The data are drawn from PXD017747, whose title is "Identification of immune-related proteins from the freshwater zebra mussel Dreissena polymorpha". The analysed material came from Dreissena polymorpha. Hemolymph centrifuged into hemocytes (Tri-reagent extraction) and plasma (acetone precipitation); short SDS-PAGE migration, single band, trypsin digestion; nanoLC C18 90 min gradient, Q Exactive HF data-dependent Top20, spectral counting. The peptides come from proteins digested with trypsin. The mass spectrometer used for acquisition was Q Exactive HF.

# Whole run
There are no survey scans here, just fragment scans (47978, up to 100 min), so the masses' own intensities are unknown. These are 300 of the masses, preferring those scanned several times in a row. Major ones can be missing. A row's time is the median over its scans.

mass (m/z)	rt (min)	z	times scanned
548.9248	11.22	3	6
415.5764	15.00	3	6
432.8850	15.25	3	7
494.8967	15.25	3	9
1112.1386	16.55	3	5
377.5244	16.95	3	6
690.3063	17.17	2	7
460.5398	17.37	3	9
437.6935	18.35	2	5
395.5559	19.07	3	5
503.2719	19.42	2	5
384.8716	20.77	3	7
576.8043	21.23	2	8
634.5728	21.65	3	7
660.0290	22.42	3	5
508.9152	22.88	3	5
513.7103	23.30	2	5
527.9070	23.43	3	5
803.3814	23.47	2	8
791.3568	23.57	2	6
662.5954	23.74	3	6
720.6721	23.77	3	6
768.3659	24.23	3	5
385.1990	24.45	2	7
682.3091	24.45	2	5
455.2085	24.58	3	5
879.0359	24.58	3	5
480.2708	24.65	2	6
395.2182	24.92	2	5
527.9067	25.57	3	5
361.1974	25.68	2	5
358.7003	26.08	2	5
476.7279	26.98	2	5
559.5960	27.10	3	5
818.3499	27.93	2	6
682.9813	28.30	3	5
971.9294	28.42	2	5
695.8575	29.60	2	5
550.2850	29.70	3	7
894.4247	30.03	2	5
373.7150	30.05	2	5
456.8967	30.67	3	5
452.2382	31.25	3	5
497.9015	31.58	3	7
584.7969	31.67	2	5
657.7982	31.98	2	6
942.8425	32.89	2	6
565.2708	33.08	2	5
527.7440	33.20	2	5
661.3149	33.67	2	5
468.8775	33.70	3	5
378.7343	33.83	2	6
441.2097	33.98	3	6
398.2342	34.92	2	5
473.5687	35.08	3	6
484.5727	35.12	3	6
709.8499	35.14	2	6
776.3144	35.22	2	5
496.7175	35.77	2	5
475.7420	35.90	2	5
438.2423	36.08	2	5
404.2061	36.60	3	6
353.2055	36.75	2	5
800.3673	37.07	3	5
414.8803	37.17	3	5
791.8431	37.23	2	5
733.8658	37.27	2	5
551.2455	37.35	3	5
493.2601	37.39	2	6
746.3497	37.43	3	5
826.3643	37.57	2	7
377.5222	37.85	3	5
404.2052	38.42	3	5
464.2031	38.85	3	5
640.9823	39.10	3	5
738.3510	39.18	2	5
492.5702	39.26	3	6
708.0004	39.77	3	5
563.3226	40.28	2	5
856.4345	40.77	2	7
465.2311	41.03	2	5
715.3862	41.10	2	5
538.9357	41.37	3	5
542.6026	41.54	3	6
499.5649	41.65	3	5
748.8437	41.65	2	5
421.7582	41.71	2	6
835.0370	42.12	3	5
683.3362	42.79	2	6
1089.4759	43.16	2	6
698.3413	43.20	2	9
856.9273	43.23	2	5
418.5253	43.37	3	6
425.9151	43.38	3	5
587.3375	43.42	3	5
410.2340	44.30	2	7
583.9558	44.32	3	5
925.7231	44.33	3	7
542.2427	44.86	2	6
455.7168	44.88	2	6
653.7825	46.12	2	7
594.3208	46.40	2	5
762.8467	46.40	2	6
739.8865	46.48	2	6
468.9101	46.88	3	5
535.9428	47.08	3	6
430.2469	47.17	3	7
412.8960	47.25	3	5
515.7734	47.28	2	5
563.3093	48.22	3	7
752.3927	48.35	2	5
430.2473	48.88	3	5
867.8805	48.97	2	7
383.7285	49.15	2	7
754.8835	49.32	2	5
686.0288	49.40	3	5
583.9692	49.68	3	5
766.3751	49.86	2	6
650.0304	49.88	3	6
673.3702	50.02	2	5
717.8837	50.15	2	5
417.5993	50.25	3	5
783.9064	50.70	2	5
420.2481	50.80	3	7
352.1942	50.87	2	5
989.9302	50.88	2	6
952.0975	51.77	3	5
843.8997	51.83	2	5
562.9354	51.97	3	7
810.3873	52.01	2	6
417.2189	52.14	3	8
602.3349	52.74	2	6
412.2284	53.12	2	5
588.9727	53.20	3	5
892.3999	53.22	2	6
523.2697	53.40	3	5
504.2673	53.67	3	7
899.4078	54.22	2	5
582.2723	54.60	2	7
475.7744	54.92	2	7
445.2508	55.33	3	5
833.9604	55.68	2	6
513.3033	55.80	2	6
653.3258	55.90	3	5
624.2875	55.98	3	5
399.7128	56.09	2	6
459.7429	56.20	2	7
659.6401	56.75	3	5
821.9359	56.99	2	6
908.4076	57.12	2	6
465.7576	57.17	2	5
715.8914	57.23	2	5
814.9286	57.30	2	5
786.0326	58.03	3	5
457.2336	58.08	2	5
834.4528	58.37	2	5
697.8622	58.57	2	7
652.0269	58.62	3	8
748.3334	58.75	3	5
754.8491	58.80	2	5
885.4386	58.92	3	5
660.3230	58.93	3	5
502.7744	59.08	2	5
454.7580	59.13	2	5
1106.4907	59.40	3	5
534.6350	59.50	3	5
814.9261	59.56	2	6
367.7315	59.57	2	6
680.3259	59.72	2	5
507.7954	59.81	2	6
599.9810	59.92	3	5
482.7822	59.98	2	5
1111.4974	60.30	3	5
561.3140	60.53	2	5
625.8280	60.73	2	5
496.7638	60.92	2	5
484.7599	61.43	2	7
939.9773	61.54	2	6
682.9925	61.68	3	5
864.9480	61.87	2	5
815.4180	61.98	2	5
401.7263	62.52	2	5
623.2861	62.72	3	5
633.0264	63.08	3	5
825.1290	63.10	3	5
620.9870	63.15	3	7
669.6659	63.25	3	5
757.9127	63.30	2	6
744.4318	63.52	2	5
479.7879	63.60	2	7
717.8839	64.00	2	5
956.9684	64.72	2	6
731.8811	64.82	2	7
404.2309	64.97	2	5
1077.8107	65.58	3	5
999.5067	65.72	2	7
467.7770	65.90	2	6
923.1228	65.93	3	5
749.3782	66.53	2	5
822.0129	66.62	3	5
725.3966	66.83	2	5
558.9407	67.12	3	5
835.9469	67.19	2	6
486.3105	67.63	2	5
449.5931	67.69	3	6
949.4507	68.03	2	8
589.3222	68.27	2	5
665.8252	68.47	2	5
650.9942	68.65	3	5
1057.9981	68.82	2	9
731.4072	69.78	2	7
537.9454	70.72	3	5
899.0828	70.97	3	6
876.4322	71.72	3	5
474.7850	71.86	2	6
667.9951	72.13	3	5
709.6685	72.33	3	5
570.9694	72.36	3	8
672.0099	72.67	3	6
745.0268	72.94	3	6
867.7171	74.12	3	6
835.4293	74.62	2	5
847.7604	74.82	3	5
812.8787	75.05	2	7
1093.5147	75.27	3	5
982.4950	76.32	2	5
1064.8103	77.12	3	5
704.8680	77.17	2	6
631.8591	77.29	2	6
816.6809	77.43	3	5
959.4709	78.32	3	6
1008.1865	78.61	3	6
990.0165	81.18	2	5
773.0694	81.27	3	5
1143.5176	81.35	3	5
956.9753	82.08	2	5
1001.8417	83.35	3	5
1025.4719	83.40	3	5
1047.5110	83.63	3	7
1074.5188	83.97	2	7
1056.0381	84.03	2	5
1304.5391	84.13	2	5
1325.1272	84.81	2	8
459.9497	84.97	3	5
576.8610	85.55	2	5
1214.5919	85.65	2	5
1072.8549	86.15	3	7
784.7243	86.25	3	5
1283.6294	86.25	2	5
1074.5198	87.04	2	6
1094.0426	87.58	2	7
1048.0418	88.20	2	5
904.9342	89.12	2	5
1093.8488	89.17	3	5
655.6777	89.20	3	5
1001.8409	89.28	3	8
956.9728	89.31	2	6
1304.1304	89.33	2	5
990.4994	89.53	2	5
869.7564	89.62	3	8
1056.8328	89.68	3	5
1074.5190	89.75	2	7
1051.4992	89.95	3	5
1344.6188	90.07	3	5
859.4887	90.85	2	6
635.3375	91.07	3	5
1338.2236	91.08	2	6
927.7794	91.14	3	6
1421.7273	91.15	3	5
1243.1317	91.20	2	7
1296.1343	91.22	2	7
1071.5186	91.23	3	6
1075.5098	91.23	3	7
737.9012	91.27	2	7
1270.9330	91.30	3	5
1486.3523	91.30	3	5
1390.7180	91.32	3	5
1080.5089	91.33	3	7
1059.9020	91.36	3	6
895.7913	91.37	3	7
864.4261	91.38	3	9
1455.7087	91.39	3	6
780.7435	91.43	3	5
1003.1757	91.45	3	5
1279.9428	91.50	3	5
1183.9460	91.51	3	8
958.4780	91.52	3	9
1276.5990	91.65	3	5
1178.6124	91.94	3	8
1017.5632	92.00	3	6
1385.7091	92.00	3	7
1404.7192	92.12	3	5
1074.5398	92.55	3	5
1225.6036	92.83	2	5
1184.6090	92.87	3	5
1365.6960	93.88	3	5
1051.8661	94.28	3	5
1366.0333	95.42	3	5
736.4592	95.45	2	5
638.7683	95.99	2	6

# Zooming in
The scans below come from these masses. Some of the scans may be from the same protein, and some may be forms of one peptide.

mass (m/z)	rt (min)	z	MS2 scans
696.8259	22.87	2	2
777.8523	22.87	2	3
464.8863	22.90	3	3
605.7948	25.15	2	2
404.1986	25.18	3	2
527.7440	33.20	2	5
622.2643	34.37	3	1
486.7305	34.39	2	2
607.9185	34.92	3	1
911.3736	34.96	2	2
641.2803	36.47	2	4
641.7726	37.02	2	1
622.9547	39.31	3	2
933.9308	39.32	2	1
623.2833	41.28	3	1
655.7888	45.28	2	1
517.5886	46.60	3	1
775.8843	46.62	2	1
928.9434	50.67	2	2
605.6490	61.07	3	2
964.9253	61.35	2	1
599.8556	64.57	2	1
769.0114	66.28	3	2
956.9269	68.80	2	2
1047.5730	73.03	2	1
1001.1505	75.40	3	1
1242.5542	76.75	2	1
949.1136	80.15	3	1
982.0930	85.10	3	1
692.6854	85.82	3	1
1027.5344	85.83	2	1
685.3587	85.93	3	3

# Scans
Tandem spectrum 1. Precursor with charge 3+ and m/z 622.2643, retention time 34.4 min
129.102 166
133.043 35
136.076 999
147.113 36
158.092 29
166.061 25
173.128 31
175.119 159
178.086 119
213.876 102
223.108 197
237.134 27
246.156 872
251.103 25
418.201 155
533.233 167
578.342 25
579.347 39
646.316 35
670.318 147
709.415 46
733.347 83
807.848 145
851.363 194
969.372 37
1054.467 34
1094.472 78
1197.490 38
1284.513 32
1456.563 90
Plausible peptides:
1. YSC[Carbamidomethyl]DERTGYSIDGDAR	very high
What each peak is: immonium C(cam) 133.043, immonium Y 136.076, y1-NH3 158.092, y1 175.119, a2 223.108, y2 246.156, b2 251.103, y4 418.201, y5 533.233, y6 646.316, y12²⁺ 670.318, y7 733.347, y14²⁺ 807.848, y15²⁺ 851.363, b8 969.372, y10 1054.467

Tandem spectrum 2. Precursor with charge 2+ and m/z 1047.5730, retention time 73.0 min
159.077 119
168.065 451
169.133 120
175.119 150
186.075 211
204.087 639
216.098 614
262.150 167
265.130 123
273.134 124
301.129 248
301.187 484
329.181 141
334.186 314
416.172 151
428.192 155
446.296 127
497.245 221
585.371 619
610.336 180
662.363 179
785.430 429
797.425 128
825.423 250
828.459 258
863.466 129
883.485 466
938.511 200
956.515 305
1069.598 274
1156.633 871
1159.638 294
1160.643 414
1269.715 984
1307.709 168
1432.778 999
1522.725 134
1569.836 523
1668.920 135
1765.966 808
Plausible peptides:
1. SAGIPVHYLSLQNEPLLSR	very high
What each peak is: b2 159.077, y1 175.119, b3 216.098, y2 262.150, int. HY-CO 273.134, int. HY 301.129, a4 301.187, b4 329.181, int. PVH 334.186, y5 585.371, int. PVHYL 610.336, b7 662.363, y13²⁺ 785.430, a8 797.425, b8 825.423, y7 828.459, y15²⁺ 883.485, b9 938.511, y8 956.515, y9 1069.598, y10 1156.633, y11 1269.715, y12 1432.778, y13 1569.836, y14 1668.920, y15 1765.966

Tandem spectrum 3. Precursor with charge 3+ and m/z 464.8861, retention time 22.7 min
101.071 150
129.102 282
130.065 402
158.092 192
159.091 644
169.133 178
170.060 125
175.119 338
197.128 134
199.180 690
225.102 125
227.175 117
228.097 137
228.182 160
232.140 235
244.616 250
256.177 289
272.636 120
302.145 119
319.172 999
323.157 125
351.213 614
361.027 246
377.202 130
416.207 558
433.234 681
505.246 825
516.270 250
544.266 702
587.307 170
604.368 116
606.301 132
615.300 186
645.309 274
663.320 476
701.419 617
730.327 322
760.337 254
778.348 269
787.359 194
Plausible peptides:
1. RVC[Carbamidomethyl]QADGTWSGR	very high
What each peak is: immonium Q 101.071, y1-NH3 158.092, immonium W 159.091, y1 175.119, a2 228.182, y2 232.140, y4-NH3²⁺ 244.616, b2 256.177, b4²⁺ 272.636, y3-NH3 302.145, y3 319.172, y6-H2O²⁺ 323.157, b3 416.207, y4 505.246, a4 516.270, b4 544.266, a5 587.307, y5 606.301, b5 615.300, y6-H2O 645.309, y6 663.320, b6 730.327, y7-H2O 760.337, y7 778.348

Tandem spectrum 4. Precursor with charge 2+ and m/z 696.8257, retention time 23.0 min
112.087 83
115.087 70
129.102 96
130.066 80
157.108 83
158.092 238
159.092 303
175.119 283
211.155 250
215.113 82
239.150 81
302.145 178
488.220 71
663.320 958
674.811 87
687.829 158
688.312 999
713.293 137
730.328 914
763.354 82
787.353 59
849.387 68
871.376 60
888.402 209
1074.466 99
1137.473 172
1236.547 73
The same neutral mass as scan 3, in a different charge state and at about the same time. Recurring here: that scan's b6, y1 and y6.
Plausible peptides:
1. RVC[Carbamidomethyl]QADGTWSGR	very high
What each peak is: immonium R-NH3 112.087, y1-H2O 157.108, y1-NH3 158.092, immonium W 159.092, y1 175.119, y2-NH3 215.113, b2-NH3 239.150, y3-NH3 302.145, y4-NH3 488.220, y6 663.320, precursor-H2O²⁺ 687.829, precursor-NH3²⁺ 688.312, b6 730.328, b7 787.353, y8 849.387, b8-NH3 871.376, b8 888.402, y10 1137.473, y11 1236.547

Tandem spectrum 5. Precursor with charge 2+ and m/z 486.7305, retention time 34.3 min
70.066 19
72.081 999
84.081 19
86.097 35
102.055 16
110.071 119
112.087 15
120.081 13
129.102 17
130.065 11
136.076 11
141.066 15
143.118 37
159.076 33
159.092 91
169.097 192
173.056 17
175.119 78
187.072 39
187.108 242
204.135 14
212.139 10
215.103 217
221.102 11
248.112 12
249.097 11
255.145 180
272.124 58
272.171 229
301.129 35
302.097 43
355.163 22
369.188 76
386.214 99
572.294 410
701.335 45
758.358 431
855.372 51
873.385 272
Plausible peptides:
1. VDGEWNPR	very high
What each peak is: immonium P 70.066, immonium V 72.081, immonium E 102.055, immonium R-NH3 112.087, int. GE-CO 159.076, immonium W 159.092, int. DG 173.056, y1 175.119, int. GE 187.072, a2 187.108, b2 215.103, y2-NH3 255.145, b3 272.124, y2 272.171, int. WN 301.129, int. DGE 302.097, y3-NH3 369.188, y3 386.214, y4 572.294, y5 701.335, y6 758.358, y7-H2O 855.372, y7 873.385

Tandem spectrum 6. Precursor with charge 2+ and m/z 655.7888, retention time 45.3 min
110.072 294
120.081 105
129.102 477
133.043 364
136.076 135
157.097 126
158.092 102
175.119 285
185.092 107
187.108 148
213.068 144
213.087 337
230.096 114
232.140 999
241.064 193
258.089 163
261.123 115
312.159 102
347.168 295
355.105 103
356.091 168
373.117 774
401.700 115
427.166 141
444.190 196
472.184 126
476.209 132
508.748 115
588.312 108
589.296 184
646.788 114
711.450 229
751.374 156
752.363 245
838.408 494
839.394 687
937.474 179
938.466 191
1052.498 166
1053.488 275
Plausible peptides:
1. C[Carbamidomethyl]PDVSYIEN[Deamidated]GR	very high
What each peak is: a1 133.043, immonium Y 136.076, y1-NH3 158.092, y1 175.119, int. PD-CO 185.092, int. VS 187.108, int. PD 213.087, a2 230.096, y2 232.140, b2 258.089, y3 347.168, b3-H2O 355.105, b3 373.117, a4 444.190, b4 472.184, y4 476.209, y5 589.296, precursor-H2O²⁺ 646.788, y6 752.363, y7 839.394, y8 938.466, y9 1053.488

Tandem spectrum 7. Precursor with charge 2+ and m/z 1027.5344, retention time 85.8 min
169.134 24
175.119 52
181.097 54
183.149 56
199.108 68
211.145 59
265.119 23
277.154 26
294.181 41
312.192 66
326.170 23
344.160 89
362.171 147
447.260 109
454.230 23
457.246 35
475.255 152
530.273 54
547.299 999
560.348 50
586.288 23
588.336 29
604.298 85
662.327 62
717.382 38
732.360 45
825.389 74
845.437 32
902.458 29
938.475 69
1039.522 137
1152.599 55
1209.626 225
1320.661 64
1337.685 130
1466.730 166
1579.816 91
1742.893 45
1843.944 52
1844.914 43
Plausible peptides:
1. IPTYLEQGLTLYDPFQR	very high
What each peak is: y1 175.119, int. PT-H2O 181.097, a2 183.149, int. PT 199.108, b2 211.145, int. TY 265.119, int. YL 277.154, b3-H2O 294.181, b3 312.192, int. PTY-H2O 344.160, int. PTY 362.171, a4 447.260, b4-H2O 457.246, b4 475.255, y4-NH3 530.273, y4 547.299, a5 560.348, b5 588.336, int. PTYLE 604.298, y5 662.327, b6 717.382, int. PTYLEQ 732.360, y6 825.389, b7 845.437, b8 902.458, y7 938.475, y8 1039.522, y9 1152.599, y10 1209.626, y11-NH3 1320.661, y11 1337.685, y12 1466.730, y13 1579.816, y14 1742.893

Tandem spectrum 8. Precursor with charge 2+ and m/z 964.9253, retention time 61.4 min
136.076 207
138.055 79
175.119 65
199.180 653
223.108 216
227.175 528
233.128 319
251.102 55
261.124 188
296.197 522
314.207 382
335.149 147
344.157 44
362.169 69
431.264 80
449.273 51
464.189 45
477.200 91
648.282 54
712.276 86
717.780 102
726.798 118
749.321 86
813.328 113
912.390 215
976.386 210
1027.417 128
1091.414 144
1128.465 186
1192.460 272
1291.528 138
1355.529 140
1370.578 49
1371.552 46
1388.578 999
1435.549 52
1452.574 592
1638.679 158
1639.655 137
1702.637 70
Plausible peptides:
1. LISYPYTDYTTM[Oxidation]EC[Carbamidomethyl]R	very high
What each peak is: immonium Y 136.076, y1 175.119, a2 199.180, int. SY-CO 223.108, b2 227.175, int. YP-CO 233.128, int. SY 251.102, int. YP 261.124, b3-H2O 296.197, b3 314.207, y2 335.149, int. PYT 362.169, y3 464.189, int. PYTD 477.200, y5 712.276, y11-H2O²⁺ 717.780, y11²⁺ 726.798, y6-CH4SO 749.321, y6 813.328, y7-CH4SO 912.390, y7 976.386, y8-CH4SO 1027.417, y8 1091.414, y9-CH4SO 1128.465, y9 1192.460, y10-CH4SO 1291.528, y10 1355.529, y11-CH4SO 1388.578, y11-NH3 1435.549, y11 1452.574, y13-CH4SO 1638.679

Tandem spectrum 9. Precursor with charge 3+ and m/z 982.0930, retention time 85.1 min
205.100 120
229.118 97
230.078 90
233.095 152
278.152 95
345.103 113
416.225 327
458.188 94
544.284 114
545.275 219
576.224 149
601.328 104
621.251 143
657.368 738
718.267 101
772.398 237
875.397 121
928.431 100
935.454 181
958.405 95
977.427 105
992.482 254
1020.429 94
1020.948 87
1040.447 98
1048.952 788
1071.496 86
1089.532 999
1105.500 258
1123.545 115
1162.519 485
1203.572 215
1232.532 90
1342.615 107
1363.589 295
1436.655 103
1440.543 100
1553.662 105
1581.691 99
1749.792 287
Plausible peptides: no peptide assigned

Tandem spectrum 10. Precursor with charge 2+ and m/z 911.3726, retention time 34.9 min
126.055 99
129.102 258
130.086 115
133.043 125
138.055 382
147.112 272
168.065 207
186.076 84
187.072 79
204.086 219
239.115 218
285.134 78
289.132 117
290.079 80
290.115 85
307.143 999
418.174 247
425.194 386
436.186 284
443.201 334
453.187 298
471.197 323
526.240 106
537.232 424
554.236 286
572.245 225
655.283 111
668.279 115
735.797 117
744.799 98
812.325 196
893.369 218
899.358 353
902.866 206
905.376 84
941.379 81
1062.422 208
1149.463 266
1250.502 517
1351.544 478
Plausible peptides:
1. EGFHTTSYSGSMTEC[Carbamidomethyl]K	very high
What each peak is: y1-H2O 129.102, y1-NH3 130.086, immonium C(cam) 133.043, y1 147.112, b2 187.072, int. HT 239.115, int. FH 285.134, y2-H2O 289.132, int. EC[Carbamidomethyl] 290.079, y2-NH3 290.115, y2 307.143, y3-H2O 418.174, y3 436.186, a4 443.201, b4-H2O 453.187, b4 471.197, y4 537.232, b5-H2O 554.236, b5 572.245, b6-H2O 655.283, y5 668.279, y13-H2O²⁺ 735.797, y7 812.325, y8 899.358, precursor-NH3²⁺ 902.866, b8-H2O 905.376, y9 1062.422, y10 1149.463, y11 1250.502, y12 1351.544

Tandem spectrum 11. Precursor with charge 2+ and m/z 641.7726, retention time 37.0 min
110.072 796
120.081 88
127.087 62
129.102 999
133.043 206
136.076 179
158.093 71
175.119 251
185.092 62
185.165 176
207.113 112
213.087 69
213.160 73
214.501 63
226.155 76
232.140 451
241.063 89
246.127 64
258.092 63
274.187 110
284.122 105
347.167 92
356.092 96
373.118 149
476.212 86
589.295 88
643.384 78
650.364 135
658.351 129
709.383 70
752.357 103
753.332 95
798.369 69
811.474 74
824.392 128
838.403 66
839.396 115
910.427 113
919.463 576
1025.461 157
Plausible peptides:
1. C[Carbamidomethyl]PDASYIEN[Deamidated]GR	very high
What each peak is: a1 133.043, immonium Y 136.076, y1-NH3 158.093, y1 175.119, y2 232.140, b2 258.092, int. PDA 284.122, y3 347.167, b3 373.118, y4 476.212, y5 589.295, y6 752.357, y7 839.396, y8 910.427, y9 1025.461

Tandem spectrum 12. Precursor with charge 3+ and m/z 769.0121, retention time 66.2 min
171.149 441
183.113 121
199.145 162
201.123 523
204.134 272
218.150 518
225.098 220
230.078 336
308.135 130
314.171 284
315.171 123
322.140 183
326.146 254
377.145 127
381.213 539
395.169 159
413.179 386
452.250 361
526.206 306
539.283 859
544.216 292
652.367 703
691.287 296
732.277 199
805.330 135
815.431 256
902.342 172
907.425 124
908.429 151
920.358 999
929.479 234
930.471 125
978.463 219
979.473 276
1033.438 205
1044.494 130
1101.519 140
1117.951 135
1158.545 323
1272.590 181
Plausible peptides:
1. TSHSMFGGDLNGGDNYLSAYAK	very high
What each peak is: y2-NH3 201.123, y2 218.150, int. SH 225.098, int. DN 230.078, b3-H2O 308.135, int. SAY 322.140, b3 326.146, int. FGGD 377.145, y3 381.213, b4-H2O 395.169, b4 413.179, y4 452.250, b5-H2O 526.206, y5 539.283, b5 544.216, y6 652.367, b6 691.287, b8 805.330, y7 815.431, b9-H2O 902.342, b9 920.358, y8 929.479, b10 1033.438, y9 1044.494, y10 1101.519, y11 1158.545, y12 1272.590

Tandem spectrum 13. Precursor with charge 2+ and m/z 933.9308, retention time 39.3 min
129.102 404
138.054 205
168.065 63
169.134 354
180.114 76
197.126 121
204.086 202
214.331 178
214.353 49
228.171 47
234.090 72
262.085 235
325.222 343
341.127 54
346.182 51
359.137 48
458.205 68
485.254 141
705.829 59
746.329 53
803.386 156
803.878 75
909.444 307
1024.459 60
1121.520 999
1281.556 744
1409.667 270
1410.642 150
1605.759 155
Plausible peptides:
1. C[Carbamidomethyl]TPVKC[Carbamidomethyl]PDASYIENGR	very high
What each peak is: int. PV-CO 169.134, int. PV 197.126, int. VK 228.171, a2 234.090, b2 262.085, int. PVK 325.222, b3-H2O 341.127, y3 346.182, b3 359.137, b4 458.205, int. PVKC[Carbamidomethyl] 485.254, b6 746.329, y14²⁺ 803.386, y8 909.444, y9 1024.459, y10 1121.520, y11 1281.556, y14 1605.759

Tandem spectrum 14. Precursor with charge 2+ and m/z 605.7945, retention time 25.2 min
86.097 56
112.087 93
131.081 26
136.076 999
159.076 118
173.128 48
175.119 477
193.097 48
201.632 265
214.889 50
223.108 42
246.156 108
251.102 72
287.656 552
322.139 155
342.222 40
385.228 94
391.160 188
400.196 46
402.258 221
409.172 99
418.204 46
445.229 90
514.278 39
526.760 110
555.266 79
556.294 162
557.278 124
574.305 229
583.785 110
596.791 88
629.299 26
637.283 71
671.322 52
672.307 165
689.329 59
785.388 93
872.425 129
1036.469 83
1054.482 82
Plausible peptides:
1. TGYSIDGDARR	very high
What each peak is: immonium L/I 86.097, immonium R-NH3 112.087, a2 131.081, immonium Y 136.076, b2 159.076, y1 175.119, int. YS-CO 223.108, int. YS 251.102, y5²⁺ 287.656, b3 322.139, y3-NH3 385.228, b4-H2O 391.160, int. GDAR 400.196, y3 402.258, b4 409.172, y8²⁺ 445.229, y9²⁺ 526.760, y10²⁺ 555.266, y5-H2O 556.294, y5-NH3 557.278, y5 574.305, precursor-H2O²⁺ 596.791, b6 637.283, y6-H2O 671.322, y6-NH3 672.307, y6 689.329, y7-NH3 785.388, y8-NH3 872.425, b10 1036.469

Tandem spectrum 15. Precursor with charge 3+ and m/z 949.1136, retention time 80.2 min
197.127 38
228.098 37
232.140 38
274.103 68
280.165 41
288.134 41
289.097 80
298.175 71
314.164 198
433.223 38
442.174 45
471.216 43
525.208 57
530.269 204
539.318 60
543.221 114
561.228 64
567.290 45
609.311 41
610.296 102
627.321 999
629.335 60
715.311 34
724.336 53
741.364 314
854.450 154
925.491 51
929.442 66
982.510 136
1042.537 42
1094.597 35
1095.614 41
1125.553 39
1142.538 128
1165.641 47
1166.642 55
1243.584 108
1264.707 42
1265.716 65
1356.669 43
Plausible peptides:
1. DGTWTPVTLQC[Carbamidomethyl]TELTC[Carbamidomethyl]GALNPPSNGR	very high
What each peak is: int. PV 197.127, y2 232.140, b3 274.103, int. TPV-H2O 280.165, int. TW 288.134, int. QC[Carbamidomethyl] 289.097, int. TPV 298.175, y6²⁺ 314.164, b4-H2O 442.174, y5 530.269, int. PVTLQ 539.318, b5-H2O 543.221, b5 561.228, y6-H2O 609.311, y6-NH3 610.296, y6 627.321, y7-NH3 724.336, y7 741.364, y8 854.450, y9 925.491, y10 982.510, y11 1142.538, y12 1243.584, y13 1356.669

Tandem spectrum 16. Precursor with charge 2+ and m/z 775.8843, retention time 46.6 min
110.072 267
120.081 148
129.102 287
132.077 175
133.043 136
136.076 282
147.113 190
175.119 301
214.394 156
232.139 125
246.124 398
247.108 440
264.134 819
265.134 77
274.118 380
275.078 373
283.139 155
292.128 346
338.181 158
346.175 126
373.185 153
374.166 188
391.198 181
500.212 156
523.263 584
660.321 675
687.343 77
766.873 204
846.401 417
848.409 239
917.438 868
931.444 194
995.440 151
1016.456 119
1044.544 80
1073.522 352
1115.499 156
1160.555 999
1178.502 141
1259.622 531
Plausible peptides:
1. QYVSGVAWHGYAGR	high
What each peak is: immonium H 110.072, immonium Y 136.076, y1 175.119, y2 232.139, a2 264.134, b2-H2O 274.118, b2 292.128, b3-H2O 373.185, b3-NH3 374.166, b3 391.198, y5 523.263, y6 660.321, b7-H2O 687.343, precursor-H2O²⁺ 766.873, y7 846.401, y8 917.438, y10 1073.522, y11 1160.555, y12 1259.622

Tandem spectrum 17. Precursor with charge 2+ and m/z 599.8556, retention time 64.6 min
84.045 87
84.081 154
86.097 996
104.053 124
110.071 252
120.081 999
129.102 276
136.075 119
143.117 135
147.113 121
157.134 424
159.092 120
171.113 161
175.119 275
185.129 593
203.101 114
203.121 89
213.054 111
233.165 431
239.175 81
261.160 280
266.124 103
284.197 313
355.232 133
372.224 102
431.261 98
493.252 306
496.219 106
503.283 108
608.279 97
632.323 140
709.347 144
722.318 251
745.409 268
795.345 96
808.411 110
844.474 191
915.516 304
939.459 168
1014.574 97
Plausible peptides:
1. ALVAVIEEQVK	moderate
What each peak is: immonium E-H2O 84.045, immonium K-NH3 84.081, immonium L/I 86.097, y1-H2O 129.102, int. VA-CO 143.117, y1 147.113, a2 157.134, int. VA 171.113, b2 185.129, b3 284.197, b4 355.232, y4 503.283, y5 632.323, y6 745.409, y7 844.474, y8 915.516, y9 1014.574

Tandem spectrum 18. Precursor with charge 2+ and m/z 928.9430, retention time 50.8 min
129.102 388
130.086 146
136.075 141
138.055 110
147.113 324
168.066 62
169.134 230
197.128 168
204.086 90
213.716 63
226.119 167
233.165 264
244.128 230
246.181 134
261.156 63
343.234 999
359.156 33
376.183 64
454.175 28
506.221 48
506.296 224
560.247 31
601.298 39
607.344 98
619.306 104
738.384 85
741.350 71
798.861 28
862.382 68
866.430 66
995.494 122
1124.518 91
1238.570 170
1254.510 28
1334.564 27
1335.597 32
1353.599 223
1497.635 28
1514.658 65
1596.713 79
Plausible peptides:
1. LFVQDNEEQM[Oxidation]TYPVK	moderate
What each peak is: y1-H2O 129.102, y1-NH3 130.086, immonium Y 136.075, y1 147.113, int. PV-CO 169.134, int. PV 197.128, a2 233.165, y2 246.181, b2 261.156, y3 343.234, y4 506.296, y5 607.344, y13²⁺ 798.861, b11-NH3 1334.564, y12 1497.635, b12 1514.658, y13 1596.713

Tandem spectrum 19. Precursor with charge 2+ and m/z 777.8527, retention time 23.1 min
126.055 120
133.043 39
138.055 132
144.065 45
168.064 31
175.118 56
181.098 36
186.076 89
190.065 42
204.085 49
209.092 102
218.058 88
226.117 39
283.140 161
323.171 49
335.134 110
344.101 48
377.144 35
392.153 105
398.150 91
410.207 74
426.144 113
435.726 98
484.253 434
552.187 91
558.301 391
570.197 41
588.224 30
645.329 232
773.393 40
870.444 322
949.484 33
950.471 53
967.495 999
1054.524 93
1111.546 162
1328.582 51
Plausible peptides:
1. EPGC[Carbamidomethyl]GSPPQSPGTQR	very high
What each peak is: immonium C(cam) 133.043, y1 175.118, int. GC[Carbamidomethyl]-CO 190.065, b2-H2O 209.092, int. GC[Carbamidomethyl] 218.058, int. PQ 226.117, int. PPQ 323.171, b4-H2O 426.144, y8²⁺ 435.726, y9²⁺ 484.253, y5 558.301, b6-H2O 570.197, y6 645.329, y7 773.393, y8 870.444, y9-H2O 949.484, y9-NH3 950.471, y9 967.495, y10 1054.524, y11 1111.546, y13 1328.582

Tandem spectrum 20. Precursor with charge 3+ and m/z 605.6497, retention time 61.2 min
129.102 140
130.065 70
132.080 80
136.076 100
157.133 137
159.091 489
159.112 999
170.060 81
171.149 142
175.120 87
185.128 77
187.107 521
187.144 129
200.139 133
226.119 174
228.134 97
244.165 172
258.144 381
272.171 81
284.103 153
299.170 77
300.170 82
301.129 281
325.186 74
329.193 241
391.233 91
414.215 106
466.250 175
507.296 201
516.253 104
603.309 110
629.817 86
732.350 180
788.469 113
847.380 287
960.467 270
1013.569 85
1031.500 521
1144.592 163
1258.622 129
Plausible peptides:
1. SVALWNIALDEHHGPR	very high
What each peak is: int. AL-CO 157.133, immonium W 159.091, a2 159.112, y1 175.120, int. AL 185.128, b2 187.107, int. NI-CO 200.139, int. NI 228.134, b3 258.144, y2 272.171, int. NIA 299.170, int. LW 300.170, int. WN 301.129, y3 329.193, int. LWN 414.215, y4 466.250, y9²⁺ 516.253, y5 603.309, y11²⁺ 629.817, y6 732.350, y7 847.380, y8 960.467, y9 1031.500, y10 1144.592, y11 1258.622

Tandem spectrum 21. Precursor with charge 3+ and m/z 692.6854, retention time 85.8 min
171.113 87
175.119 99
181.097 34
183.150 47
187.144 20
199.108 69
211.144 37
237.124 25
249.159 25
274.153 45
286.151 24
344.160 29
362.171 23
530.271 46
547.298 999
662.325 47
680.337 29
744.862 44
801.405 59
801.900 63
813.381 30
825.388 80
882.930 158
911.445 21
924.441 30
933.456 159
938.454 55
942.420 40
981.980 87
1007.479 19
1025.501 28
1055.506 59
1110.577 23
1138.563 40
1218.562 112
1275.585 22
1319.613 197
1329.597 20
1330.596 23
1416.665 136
Against scan 7, this peptide measures about 21.98 Da heavier. The peaks in common include scan 7's b2, y1, y4, y5 and y6. Moved by the same mass: that scan's b8 to 924.441.
Plausible peptides:
1. IPTYLEQGLTLYDPFQR with a sodium ion in place of a proton (+21.982 Da) (unlocalised)	high
What each peak is: int. GL 171.113, y1 175.119, int. PT-H2O 181.097, a2 183.150, int. PT 199.108, b2 211.144, y4²⁺ 274.153, y2-NH3 286.151, int. PTY-H2O 344.160, int. PTY 362.171, y4-NH3 530.271, y4 547.298, y5 662.325, y12²⁺ 744.862, y13²⁺ 801.405, y13²⁺ M+1 801.900, y6 825.388, y14²⁺ 882.930, b8 924.441, y15²⁺ 933.456, y16²⁺ 981.980

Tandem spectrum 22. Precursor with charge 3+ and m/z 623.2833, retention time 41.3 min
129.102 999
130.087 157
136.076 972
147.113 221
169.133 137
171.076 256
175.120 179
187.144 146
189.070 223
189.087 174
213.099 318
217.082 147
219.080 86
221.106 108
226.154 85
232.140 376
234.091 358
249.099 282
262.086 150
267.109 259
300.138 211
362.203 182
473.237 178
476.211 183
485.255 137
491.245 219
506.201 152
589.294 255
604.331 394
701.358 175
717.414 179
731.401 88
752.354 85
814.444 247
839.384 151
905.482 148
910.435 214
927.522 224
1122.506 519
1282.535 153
Compared with scan 13, this peptide measures about 0.98 Da heavier. Shared peaks include scan 13's b2. Shifted by that mass: scan 13's y8 to 910.435, y10 to 1122.506, y11 to 1282.535.
Plausible peptides:
1. C[Carbamidomethyl]TPVKC[Carbamidomethyl]PDASYIEN[Deamidated]GR	very high
What each peak is: immonium Y 136.076, y1 175.120, y2 232.140, a2 234.091, b2 262.086, y4 476.211, int. PVKC[Carbamidomethyl] 485.255, y5 589.294, y6 752.354, y7 839.384, y8 910.435, y10 1122.506, y11 1282.535

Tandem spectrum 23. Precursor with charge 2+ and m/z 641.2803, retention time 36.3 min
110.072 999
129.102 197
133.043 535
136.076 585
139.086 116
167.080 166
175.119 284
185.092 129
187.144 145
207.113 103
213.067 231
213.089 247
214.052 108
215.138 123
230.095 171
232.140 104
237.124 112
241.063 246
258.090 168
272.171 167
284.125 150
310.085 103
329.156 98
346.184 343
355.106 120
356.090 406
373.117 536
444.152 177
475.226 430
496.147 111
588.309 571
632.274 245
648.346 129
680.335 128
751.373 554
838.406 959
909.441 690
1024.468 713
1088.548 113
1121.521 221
Compared with scan 11, the neutral mass is about 0.98 Da lighter. Shared peaks include scan 11's b2, b3, y1 and y2. Moved by the same mass: scan 11's y3 to 346.184, y4 to 475.226, y5 to 588.309, y6 to 751.373, y7 to 838.406.
Plausible peptides:
1. C[Carbamidomethyl]PDASYIENGR	very high
What each peak is: a1 133.043, immonium Y 136.076, y1 175.119, a2 230.095, y2 232.140, b2 258.090, int. PDA 284.125, y3-NH3 329.156, y3 346.184, b3-H2O 355.106, b3 373.117, b4 444.152, y4 475.226, y5 588.309, precursor-H2O²⁺ 632.274, y6 751.373, y7 838.406, y8 909.441, y9 1024.468, y10 1121.521

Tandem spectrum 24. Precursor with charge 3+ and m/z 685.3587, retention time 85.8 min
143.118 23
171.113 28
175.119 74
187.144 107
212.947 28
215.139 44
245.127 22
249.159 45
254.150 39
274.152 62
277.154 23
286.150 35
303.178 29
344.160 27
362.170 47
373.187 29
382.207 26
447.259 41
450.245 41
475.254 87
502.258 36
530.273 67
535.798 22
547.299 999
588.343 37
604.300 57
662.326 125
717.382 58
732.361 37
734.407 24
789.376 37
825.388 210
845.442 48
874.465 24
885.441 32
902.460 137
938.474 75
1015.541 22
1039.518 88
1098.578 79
The same neutral mass as scan 7, at another charge and at about the same time. Recurring here: scan 7's b7, b8, y1, y4, y5, y6, y7 and y8.
Plausible peptides:
1. IPTYLEQGLTLYDPFQR	very high
What each peak is: int. GL-CO 143.118, int. GL 171.113, y1 175.119, int. LT-CO 187.144, int. LT 215.139, int. PF 245.127, int. YL-CO 249.159, y4²⁺ 274.152, int. YL 277.154, y2-NH3 286.150, y2 303.178, int. PTY-H2O 344.160, int. PTY 362.170, int. PFQ 373.187, a4 447.259, y3 450.245, b4 475.254, y4-NH3 530.273, y4 547.299, b5 588.343, int. PTYLE 604.300, y5 662.326, b6 717.382, int. PTYLEQ 732.361, y6 825.388, b7 845.442, a8 874.465, b8-NH3 885.441, b8 902.460, y7 938.474, b9 1015.541, y8 1039.518, b10-H2O 1098.578

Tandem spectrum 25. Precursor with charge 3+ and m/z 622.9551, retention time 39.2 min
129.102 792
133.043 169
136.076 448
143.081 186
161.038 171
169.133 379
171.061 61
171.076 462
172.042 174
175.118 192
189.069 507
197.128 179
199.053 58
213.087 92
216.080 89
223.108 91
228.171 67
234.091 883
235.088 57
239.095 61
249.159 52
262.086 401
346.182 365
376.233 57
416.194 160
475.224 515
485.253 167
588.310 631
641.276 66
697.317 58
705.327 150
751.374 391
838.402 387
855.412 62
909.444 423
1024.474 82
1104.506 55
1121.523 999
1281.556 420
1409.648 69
Same neutral mass as scan 13, at another charge and at about the same time. The peaks in common include that scan's b2, y3, y8, y9, y10 and y11.
Plausible peptides:
1. C[Carbamidomethyl]TPVKC[Carbamidomethyl]PDASYIENGR	very high
What each peak is: a1 133.043, immonium Y 136.076, int. PV-CO 169.133, y1 175.118, int. PV 197.128, int. PD 213.087, int. VK 228.171, a2 234.091, b2 262.086, y3 346.182, y4 475.224, int. PVKC[Carbamidomethyl] 485.253, y5 588.310, y11²⁺ 641.276, y12²⁺ 705.327, y6 751.374, y7 838.402, y8 909.444, y9 1024.474, y10-NH3 1104.506, y10 1121.523, y11 1281.556, y12 1409.648

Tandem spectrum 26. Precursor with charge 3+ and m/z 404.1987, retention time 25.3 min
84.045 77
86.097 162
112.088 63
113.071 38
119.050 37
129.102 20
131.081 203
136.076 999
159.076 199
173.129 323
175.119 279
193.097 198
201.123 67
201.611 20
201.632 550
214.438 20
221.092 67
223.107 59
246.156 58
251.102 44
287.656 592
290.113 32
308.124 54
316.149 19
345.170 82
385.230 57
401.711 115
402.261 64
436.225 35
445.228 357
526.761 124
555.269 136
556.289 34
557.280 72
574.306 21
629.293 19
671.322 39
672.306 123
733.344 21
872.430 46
The same neutral mass as scan 14, in a different charge state and at about the same time. Shared peaks include that scan's b2, y1, y3, y5, y5²⁺, y8²⁺, y9²⁺ and y10²⁺.
Plausible peptides:
1. TGYSIDGDARR	very high
What each peak is: immonium L/I 86.097, immonium R-NH3 112.088, a2 131.081, immonium Y 136.076, b2 159.076, int. SI-CO 173.129, y1 175.119, int. GY-CO 193.097, int. SI 201.123, y3²⁺ 201.632, int. GY 221.092, int. YS-CO 223.107, int. YS 251.102, y5²⁺ 287.656, int. GYS-H2O 290.113, int. GYS 308.124, int. SID 316.149, y6²⁺ 345.170, y3-NH3 385.230, y7²⁺ 401.711, y3 402.261, y8-H2O²⁺ 436.225, y8²⁺ 445.228, y9²⁺ 526.761, y10²⁺ 555.269, y5-NH3 557.280, y5 574.306, y6-H2O 671.322, y6-NH3 672.306, y8-NH3 872.430

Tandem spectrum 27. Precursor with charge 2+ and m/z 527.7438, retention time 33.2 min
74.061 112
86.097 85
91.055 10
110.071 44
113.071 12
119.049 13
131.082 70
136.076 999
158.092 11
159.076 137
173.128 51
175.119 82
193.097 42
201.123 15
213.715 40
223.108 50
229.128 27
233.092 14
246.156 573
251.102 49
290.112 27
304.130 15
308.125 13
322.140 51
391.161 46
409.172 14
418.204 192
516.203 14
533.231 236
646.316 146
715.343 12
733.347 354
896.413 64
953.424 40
Compared with scan 26, the neutral mass is about 156.10 Da lighter. The peaks in common include that scan's b2 and y1. Shifted by that mass: scan 26's y3 to 246.156 (y2 here), y5 to 418.204 (y4 here).
Plausible peptides:
1. TGYSIDGDAR	very high
What each peak is: a1 74.061, immonium L/I 86.097, a2 131.082, immonium Y 136.076, y1-NH3 158.092, b2 159.076, int. SI-CO 173.128, y1 175.119, int. SI 201.123, int. YS-CO 223.108, y2-NH3 229.128, int. YS-H2O 233.092, y2 246.156, int. YS 251.102, int. GYS-H2O 290.112, b3-H2O 304.130, int. GYS 308.125, b3 322.140, b4-H2O 391.161, b4 409.172, y4 418.204, y5-NH3 516.203, y5 533.231, y6 646.316, y7-H2O 715.343, y7 733.347, y8 896.413, y9 953.424

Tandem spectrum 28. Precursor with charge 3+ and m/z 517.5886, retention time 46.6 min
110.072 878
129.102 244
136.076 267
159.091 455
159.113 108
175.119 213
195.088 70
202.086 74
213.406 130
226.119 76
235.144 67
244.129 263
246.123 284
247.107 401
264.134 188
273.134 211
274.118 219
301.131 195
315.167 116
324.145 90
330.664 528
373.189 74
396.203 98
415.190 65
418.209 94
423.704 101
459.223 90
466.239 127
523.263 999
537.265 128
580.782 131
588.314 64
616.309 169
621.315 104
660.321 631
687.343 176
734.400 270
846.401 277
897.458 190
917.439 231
The same neutral mass as scan 16, in a different charge state and at about the same time. Recurring here: that scan's y1, y5, y6, y7 and y8.
Plausible peptides:
1. QYVSGVAWHGYAGR	very high
What each peak is: immonium H 110.072, immonium Y 136.076, immonium W 159.091, y1 175.119, int. HG 195.088, int. VSG-H2O 226.119, int. VSG 244.129, a2 264.134, b2-H2O 274.118, int. SGVA 315.167, int. WH 324.145, y6²⁺ 330.664, b3-H2O 373.189, y7-NH3²⁺ 415.190, y7²⁺ 423.704, y8²⁺ 459.223, y4 466.239, y5 523.263, y10²⁺ 537.265, y11²⁺ 580.782, b6-H2O 616.309, y12-H2O²⁺ 621.315, y6 660.321, b7-H2O 687.343, y7 846.401, y8 917.439

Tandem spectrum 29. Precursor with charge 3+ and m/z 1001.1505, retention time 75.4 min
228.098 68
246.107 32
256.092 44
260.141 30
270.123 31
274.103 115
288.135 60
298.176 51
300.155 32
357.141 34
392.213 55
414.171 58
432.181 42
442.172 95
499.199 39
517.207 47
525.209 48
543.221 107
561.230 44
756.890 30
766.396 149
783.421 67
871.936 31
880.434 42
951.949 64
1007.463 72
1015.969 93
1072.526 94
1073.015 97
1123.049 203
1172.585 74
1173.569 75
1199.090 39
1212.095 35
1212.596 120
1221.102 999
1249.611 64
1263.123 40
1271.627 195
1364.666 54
Compared with scan 15, this peptide measures about 156.11 Da heavier. Shared peaks include scan 15's b3 and b5. Shifted by that mass, divided by the ion's charge: that scan's y6 to 783.421 (y7 here), y6²⁺ to 392.213 (y7²⁺ here).
Plausible peptides:
1. DGTWTPVTLQC[Carbamidomethyl]TELTC[Carbamidomethyl]GALNPPSNGRR	high
What each peak is: a3 246.107, b3-H2O 256.092, int. TW-CO 260.141, int. TW-H2O 270.123, b3 274.103, int. TW 288.135, int. TPV 298.176, y7²⁺ 392.213, b4-H2O 442.172, b5-H2O 543.221, b5 561.230, y14²⁺ 756.890, y7-NH3 766.396, y7 783.421, y16²⁺ 871.936, y8-NH3 880.434, y17²⁺ 951.949, y18-NH3²⁺ 1007.463, y18²⁺ 1015.969, y19²⁺ 1072.526, y20²⁺ 1123.049, y21²⁺ 1172.585, y22-H2O²⁺ 1212.095, y22-NH3²⁺ 1212.596, y22²⁺ 1221.102, y23-NH3²⁺ 1263.123, y23²⁺ 1271.627, y24²⁺ 1364.666

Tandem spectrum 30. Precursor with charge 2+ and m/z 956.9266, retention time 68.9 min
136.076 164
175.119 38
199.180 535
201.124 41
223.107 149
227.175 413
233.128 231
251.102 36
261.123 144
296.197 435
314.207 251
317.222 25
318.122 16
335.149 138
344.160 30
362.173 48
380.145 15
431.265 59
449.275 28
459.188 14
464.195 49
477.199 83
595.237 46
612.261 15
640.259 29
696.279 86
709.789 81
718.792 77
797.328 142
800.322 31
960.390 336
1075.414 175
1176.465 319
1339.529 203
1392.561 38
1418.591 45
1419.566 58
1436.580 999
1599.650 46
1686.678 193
Relative to scan 8, the neutral mass is about 16.00 Da lighter. Shared peaks include scan 8's b2, b3, y1, y2 and y3. Moved by the same mass: scan 8's y5 to 696.279, y6 to 797.328, y7 to 960.390, y8 to 1075.414, y9 to 1176.465.
Plausible peptides:
1. LISYPYTDYTTMEC[Carbamidomethyl]R	very high
What each peak is: immonium Y 136.076, y1 175.119, a2 199.180, int. IS 201.124, int. SY-CO 223.107, b2 227.175, int. YP-CO 233.128, int. SY 251.102, int. YP 261.123, b3-H2O 296.197, b3 314.207, y2-NH3 318.122, y2 335.149, int. PYT-H2O 344.160, int. PYT 362.173, int. YTD 380.145, y3 464.195, int. PYTD 477.199, y4 595.237, int. PYTDY 640.259, y5 696.279, y11-H2O²⁺ 709.789, y11²⁺ 718.792, y6 797.328, y12²⁺ 800.322, y7 960.390, y8 1075.414, y9 1176.465, y10 1339.529, y11-NH3 1419.566, y11 1436.580, y12 1599.650, y13 1686.678

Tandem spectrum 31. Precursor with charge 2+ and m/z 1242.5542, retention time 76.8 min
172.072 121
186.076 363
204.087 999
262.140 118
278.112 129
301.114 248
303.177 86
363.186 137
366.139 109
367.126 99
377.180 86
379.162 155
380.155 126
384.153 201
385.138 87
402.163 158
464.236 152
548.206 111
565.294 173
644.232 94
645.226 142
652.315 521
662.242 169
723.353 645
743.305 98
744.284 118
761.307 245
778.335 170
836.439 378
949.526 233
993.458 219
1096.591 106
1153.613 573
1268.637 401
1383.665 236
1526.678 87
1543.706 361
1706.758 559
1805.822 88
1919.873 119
Plausible peptides:
1. NGETYNVYC[Carbamidomethyl]DN[Deamidated]GFLLASTTTDK	very high
What each peak is: b2 172.072, y2 262.140, int. YN 278.112, b3 301.114, y3 363.186, int. YNV 377.180, int. TYN 379.162, b4-H2O 384.153, b4-NH3 385.138, b4 402.163, y4 464.236, y6 652.315, b6-NH3 662.242, y7 723.353, b7-NH3 761.307, b7 778.335, y8 836.439, y9 949.526, y10 1096.591, y11 1153.613, y12 1268.637, y13 1383.665, y14-NH3 1526.678, y14 1543.706, y15 1706.758, y16 1805.822, y17 1919.873

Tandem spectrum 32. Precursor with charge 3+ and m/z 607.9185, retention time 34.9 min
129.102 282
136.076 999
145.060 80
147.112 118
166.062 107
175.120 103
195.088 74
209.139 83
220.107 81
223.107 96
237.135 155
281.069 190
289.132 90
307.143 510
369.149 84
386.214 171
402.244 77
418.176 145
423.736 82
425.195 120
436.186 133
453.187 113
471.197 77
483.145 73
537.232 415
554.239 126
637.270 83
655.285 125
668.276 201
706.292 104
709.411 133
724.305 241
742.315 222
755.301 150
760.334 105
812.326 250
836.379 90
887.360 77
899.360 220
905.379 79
The same neutral mass as scan 10, in a different charge state and at about the same time. Recurring here: that scan's b4, y1, y2, y3, y4, y5, y7 and y8.
Plausible peptides:
1. EGFHTTSYSGSMTEC[Carbamidomethyl]K	very high
What each peak is: y1-H2O 129.102, immonium Y 136.076, int. SG 145.060, y1 147.112, y2-H2O 289.132, y2 307.143, y6-H2O²⁺ 369.149, y3-H2O 418.176, y3 436.186, b4-H2O 453.187, b4 471.197, y4 537.232, b5-H2O 554.239, b6-H2O 655.285, y5 668.276, b7-H2O 742.315, y6 755.301, y7 812.326, y8 899.360, b8-H2O 905.379

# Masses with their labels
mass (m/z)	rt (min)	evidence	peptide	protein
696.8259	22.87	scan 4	RVC[Carbamidomethyl]QADGTWSGR	Sushi, von Willebrand factor type A, EGF and pentraxin domain-containing protein 1 (A0A9D4J685)
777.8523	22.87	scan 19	EPGC[Carbamidomethyl]GSPPQSPGTQR	Sushi, von Willebrand factor type A, EGF and pentraxin domain-containing protein 1 (A0A9D4J685)
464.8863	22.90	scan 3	RVC[Carbamidomethyl]QADGTWSGR	Sushi, von Willebrand factor type A, EGF and pentraxin domain-containing protein 1 (A0A9D4J685)
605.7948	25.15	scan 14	TGYSIDGDARR	Sushi, von Willebrand factor type A, EGF and pentraxin domain-containing protein 1 (A0A9D4J685)
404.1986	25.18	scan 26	TGYSIDGDARR	Sushi, von Willebrand factor type A, EGF and pentraxin domain-containing protein 1 (A0A9D4J685)
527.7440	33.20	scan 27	TGYSIDGDAR	Sushi, von Willebrand factor type A, EGF and pentraxin domain-containing protein 1 (A0A9D4J685)
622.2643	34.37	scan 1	YSC[Carbamidomethyl]DERTGYSIDGDAR	Sushi, von Willebrand factor type A, EGF and pentraxin domain-containing protein 1 (A0A9D4J685)
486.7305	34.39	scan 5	VDGEWNPR	Sushi, von Willebrand factor type A, EGF and pentraxin domain-containing protein 1 (A0A9D4J685)
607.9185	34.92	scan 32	EGFHTTSYSGSMTEC[Carbamidomethyl]K	Sushi, von Willebrand factor type A, EGF and pentraxin domain-containing protein 1 (A0A9D4J685)
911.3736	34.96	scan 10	EGFHTTSYSGSMTEC[Carbamidomethyl]K	Sushi, von Willebrand factor type A, EGF and pentraxin domain-containing protein 1 (A0A9D4J685)
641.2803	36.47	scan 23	C[Carbamidomethyl]PDASYIENGR	Sushi, von Willebrand factor type A, EGF and pentraxin domain-containing protein 1 (A0A9D4J685)
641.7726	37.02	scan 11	C[Carbamidomethyl]PDASYIEN[Deamidated]GR	Sushi, von Willebrand factor type A, EGF and pentraxin domain-containing protein 1 (A0A9D4J685)
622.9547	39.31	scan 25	C[Carbamidomethyl]TPVKC[Carbamidomethyl]PDASYIENGR	Sushi, von Willebrand factor type A, EGF and pentraxin domain-containing protein 1 (A0A9D4J685)
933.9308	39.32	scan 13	C[Carbamidomethyl]TPVKC[Carbamidomethyl]PDASYIENGR	Sushi, von Willebrand factor type A, EGF and pentraxin domain-containing protein 1 (A0A9D4J685)
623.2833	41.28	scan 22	C[Carbamidomethyl]TPVKC[Carbamidomethyl]PDASYIEN[Deamidated]GR	Sushi, von Willebrand factor type A, EGF and pentraxin domain-containing protein 1 (A0A9D4J685)
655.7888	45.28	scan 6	C[Carbamidomethyl]PDVSYIEN[Deamidated]GR	a variant or close relative of Sushi, von Willebrand factor type A, EGF and pentraxin domain-containing protein 1 (A0A9D4J685)
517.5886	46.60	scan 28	QYVSGVAWHGYAGR	Glucosylceramidase (A0A9D4BLY6)
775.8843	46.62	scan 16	QYVSGVAWHGYAGR	Glucosylceramidase (A0A9D4BLY6)
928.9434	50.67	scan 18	LFVQDNEEQM[Oxidation]TYPVK (uncertain)	-
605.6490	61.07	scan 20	SVALWNIALDEHHGPR	Glucosylceramidase (A0A9D4BLY6)
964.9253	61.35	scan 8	LISYPYTDYTTM[Oxidation]EC[Carbamidomethyl]R	Sushi, von Willebrand factor type A, EGF and pentraxin domain-containing protein 1 (A0A9D4J685)
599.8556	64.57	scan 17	ALVAVIEEQVK (uncertain)	-
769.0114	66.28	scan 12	TSHSMFGGDLNGGDNYLSAYAK	Glucosylceramidase (A0A9D4BLY6)
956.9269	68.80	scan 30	LISYPYTDYTTMEC[Carbamidomethyl]R	Sushi, von Willebrand factor type A, EGF and pentraxin domain-containing protein 1 (A0A9D4J685)
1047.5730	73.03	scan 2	SAGIPVHYLSLQNEPLLSR	Glucosylceramidase (A0A9D4BLY6)
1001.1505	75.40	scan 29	DGTWTPVTLQC[Carbamidomethyl]TELTC[Carbamidomethyl]GALNPPSNGRR	Sushi, von Willebrand factor type A, EGF and pentraxin domain-containing protein 1 (A0A9D4J685)
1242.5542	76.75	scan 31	NGETYNVYC[Carbamidomethyl]DN[Deamidated]GFLLASTTTDK	Sushi, von Willebrand factor type A, EGF and pentraxin domain-containing protein 1 (A0A9D4J685)
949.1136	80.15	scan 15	DGTWTPVTLQC[Carbamidomethyl]TELTC[Carbamidomethyl]GALNPPSNGR	Sushi, von Willebrand factor type A, EGF and pentraxin domain-containing protein 1 (A0A9D4J685)
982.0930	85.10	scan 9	not assigned	-
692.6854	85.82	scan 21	IPTYLEQGLTLYDPFQR and a sodium ion in place of a proton (+21.982 Da), position not fixed by the fragments	a variant or close relative of Sushi, von Willebrand factor type A, EGF and pentraxin domain-containing protein 1 (A0A9D4J685)
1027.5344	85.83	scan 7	IPTYLEQGLTLYDPFQR	a variant or close relative of Sushi, von Willebrand factor type A, EGF and pentraxin domain-containing protein 1 (A0A9D4J685)
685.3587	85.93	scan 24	IPTYLEQGLTLYDPFQR	a variant or close relative of Sushi, von Willebrand factor type A, EGF and pentraxin domain-containing protein 1 (A0A9D4J685)

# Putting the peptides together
- Scans 1, 3, 4, 5, 6, 7, 8, 10, 11, 13, 14, 15, 19, 21, 22, 23, 24, 25, 26, 27, 29, 30, 31 and 32: 15 peptides of Sushi, von Willebrand factor type A, EGF and pentraxin domain-containing protein 1 (DPMN_153624, A0A9D4J685) or of its close relatives.
- Scans 2, 12, 16, 20 and 28: 4 peptides of Glucosylceramidase (DPMN_085471, A0A9D4BLY6). These scans cover residues 183-204, 215-233, 291-304 and 356-371 of its 430 residues.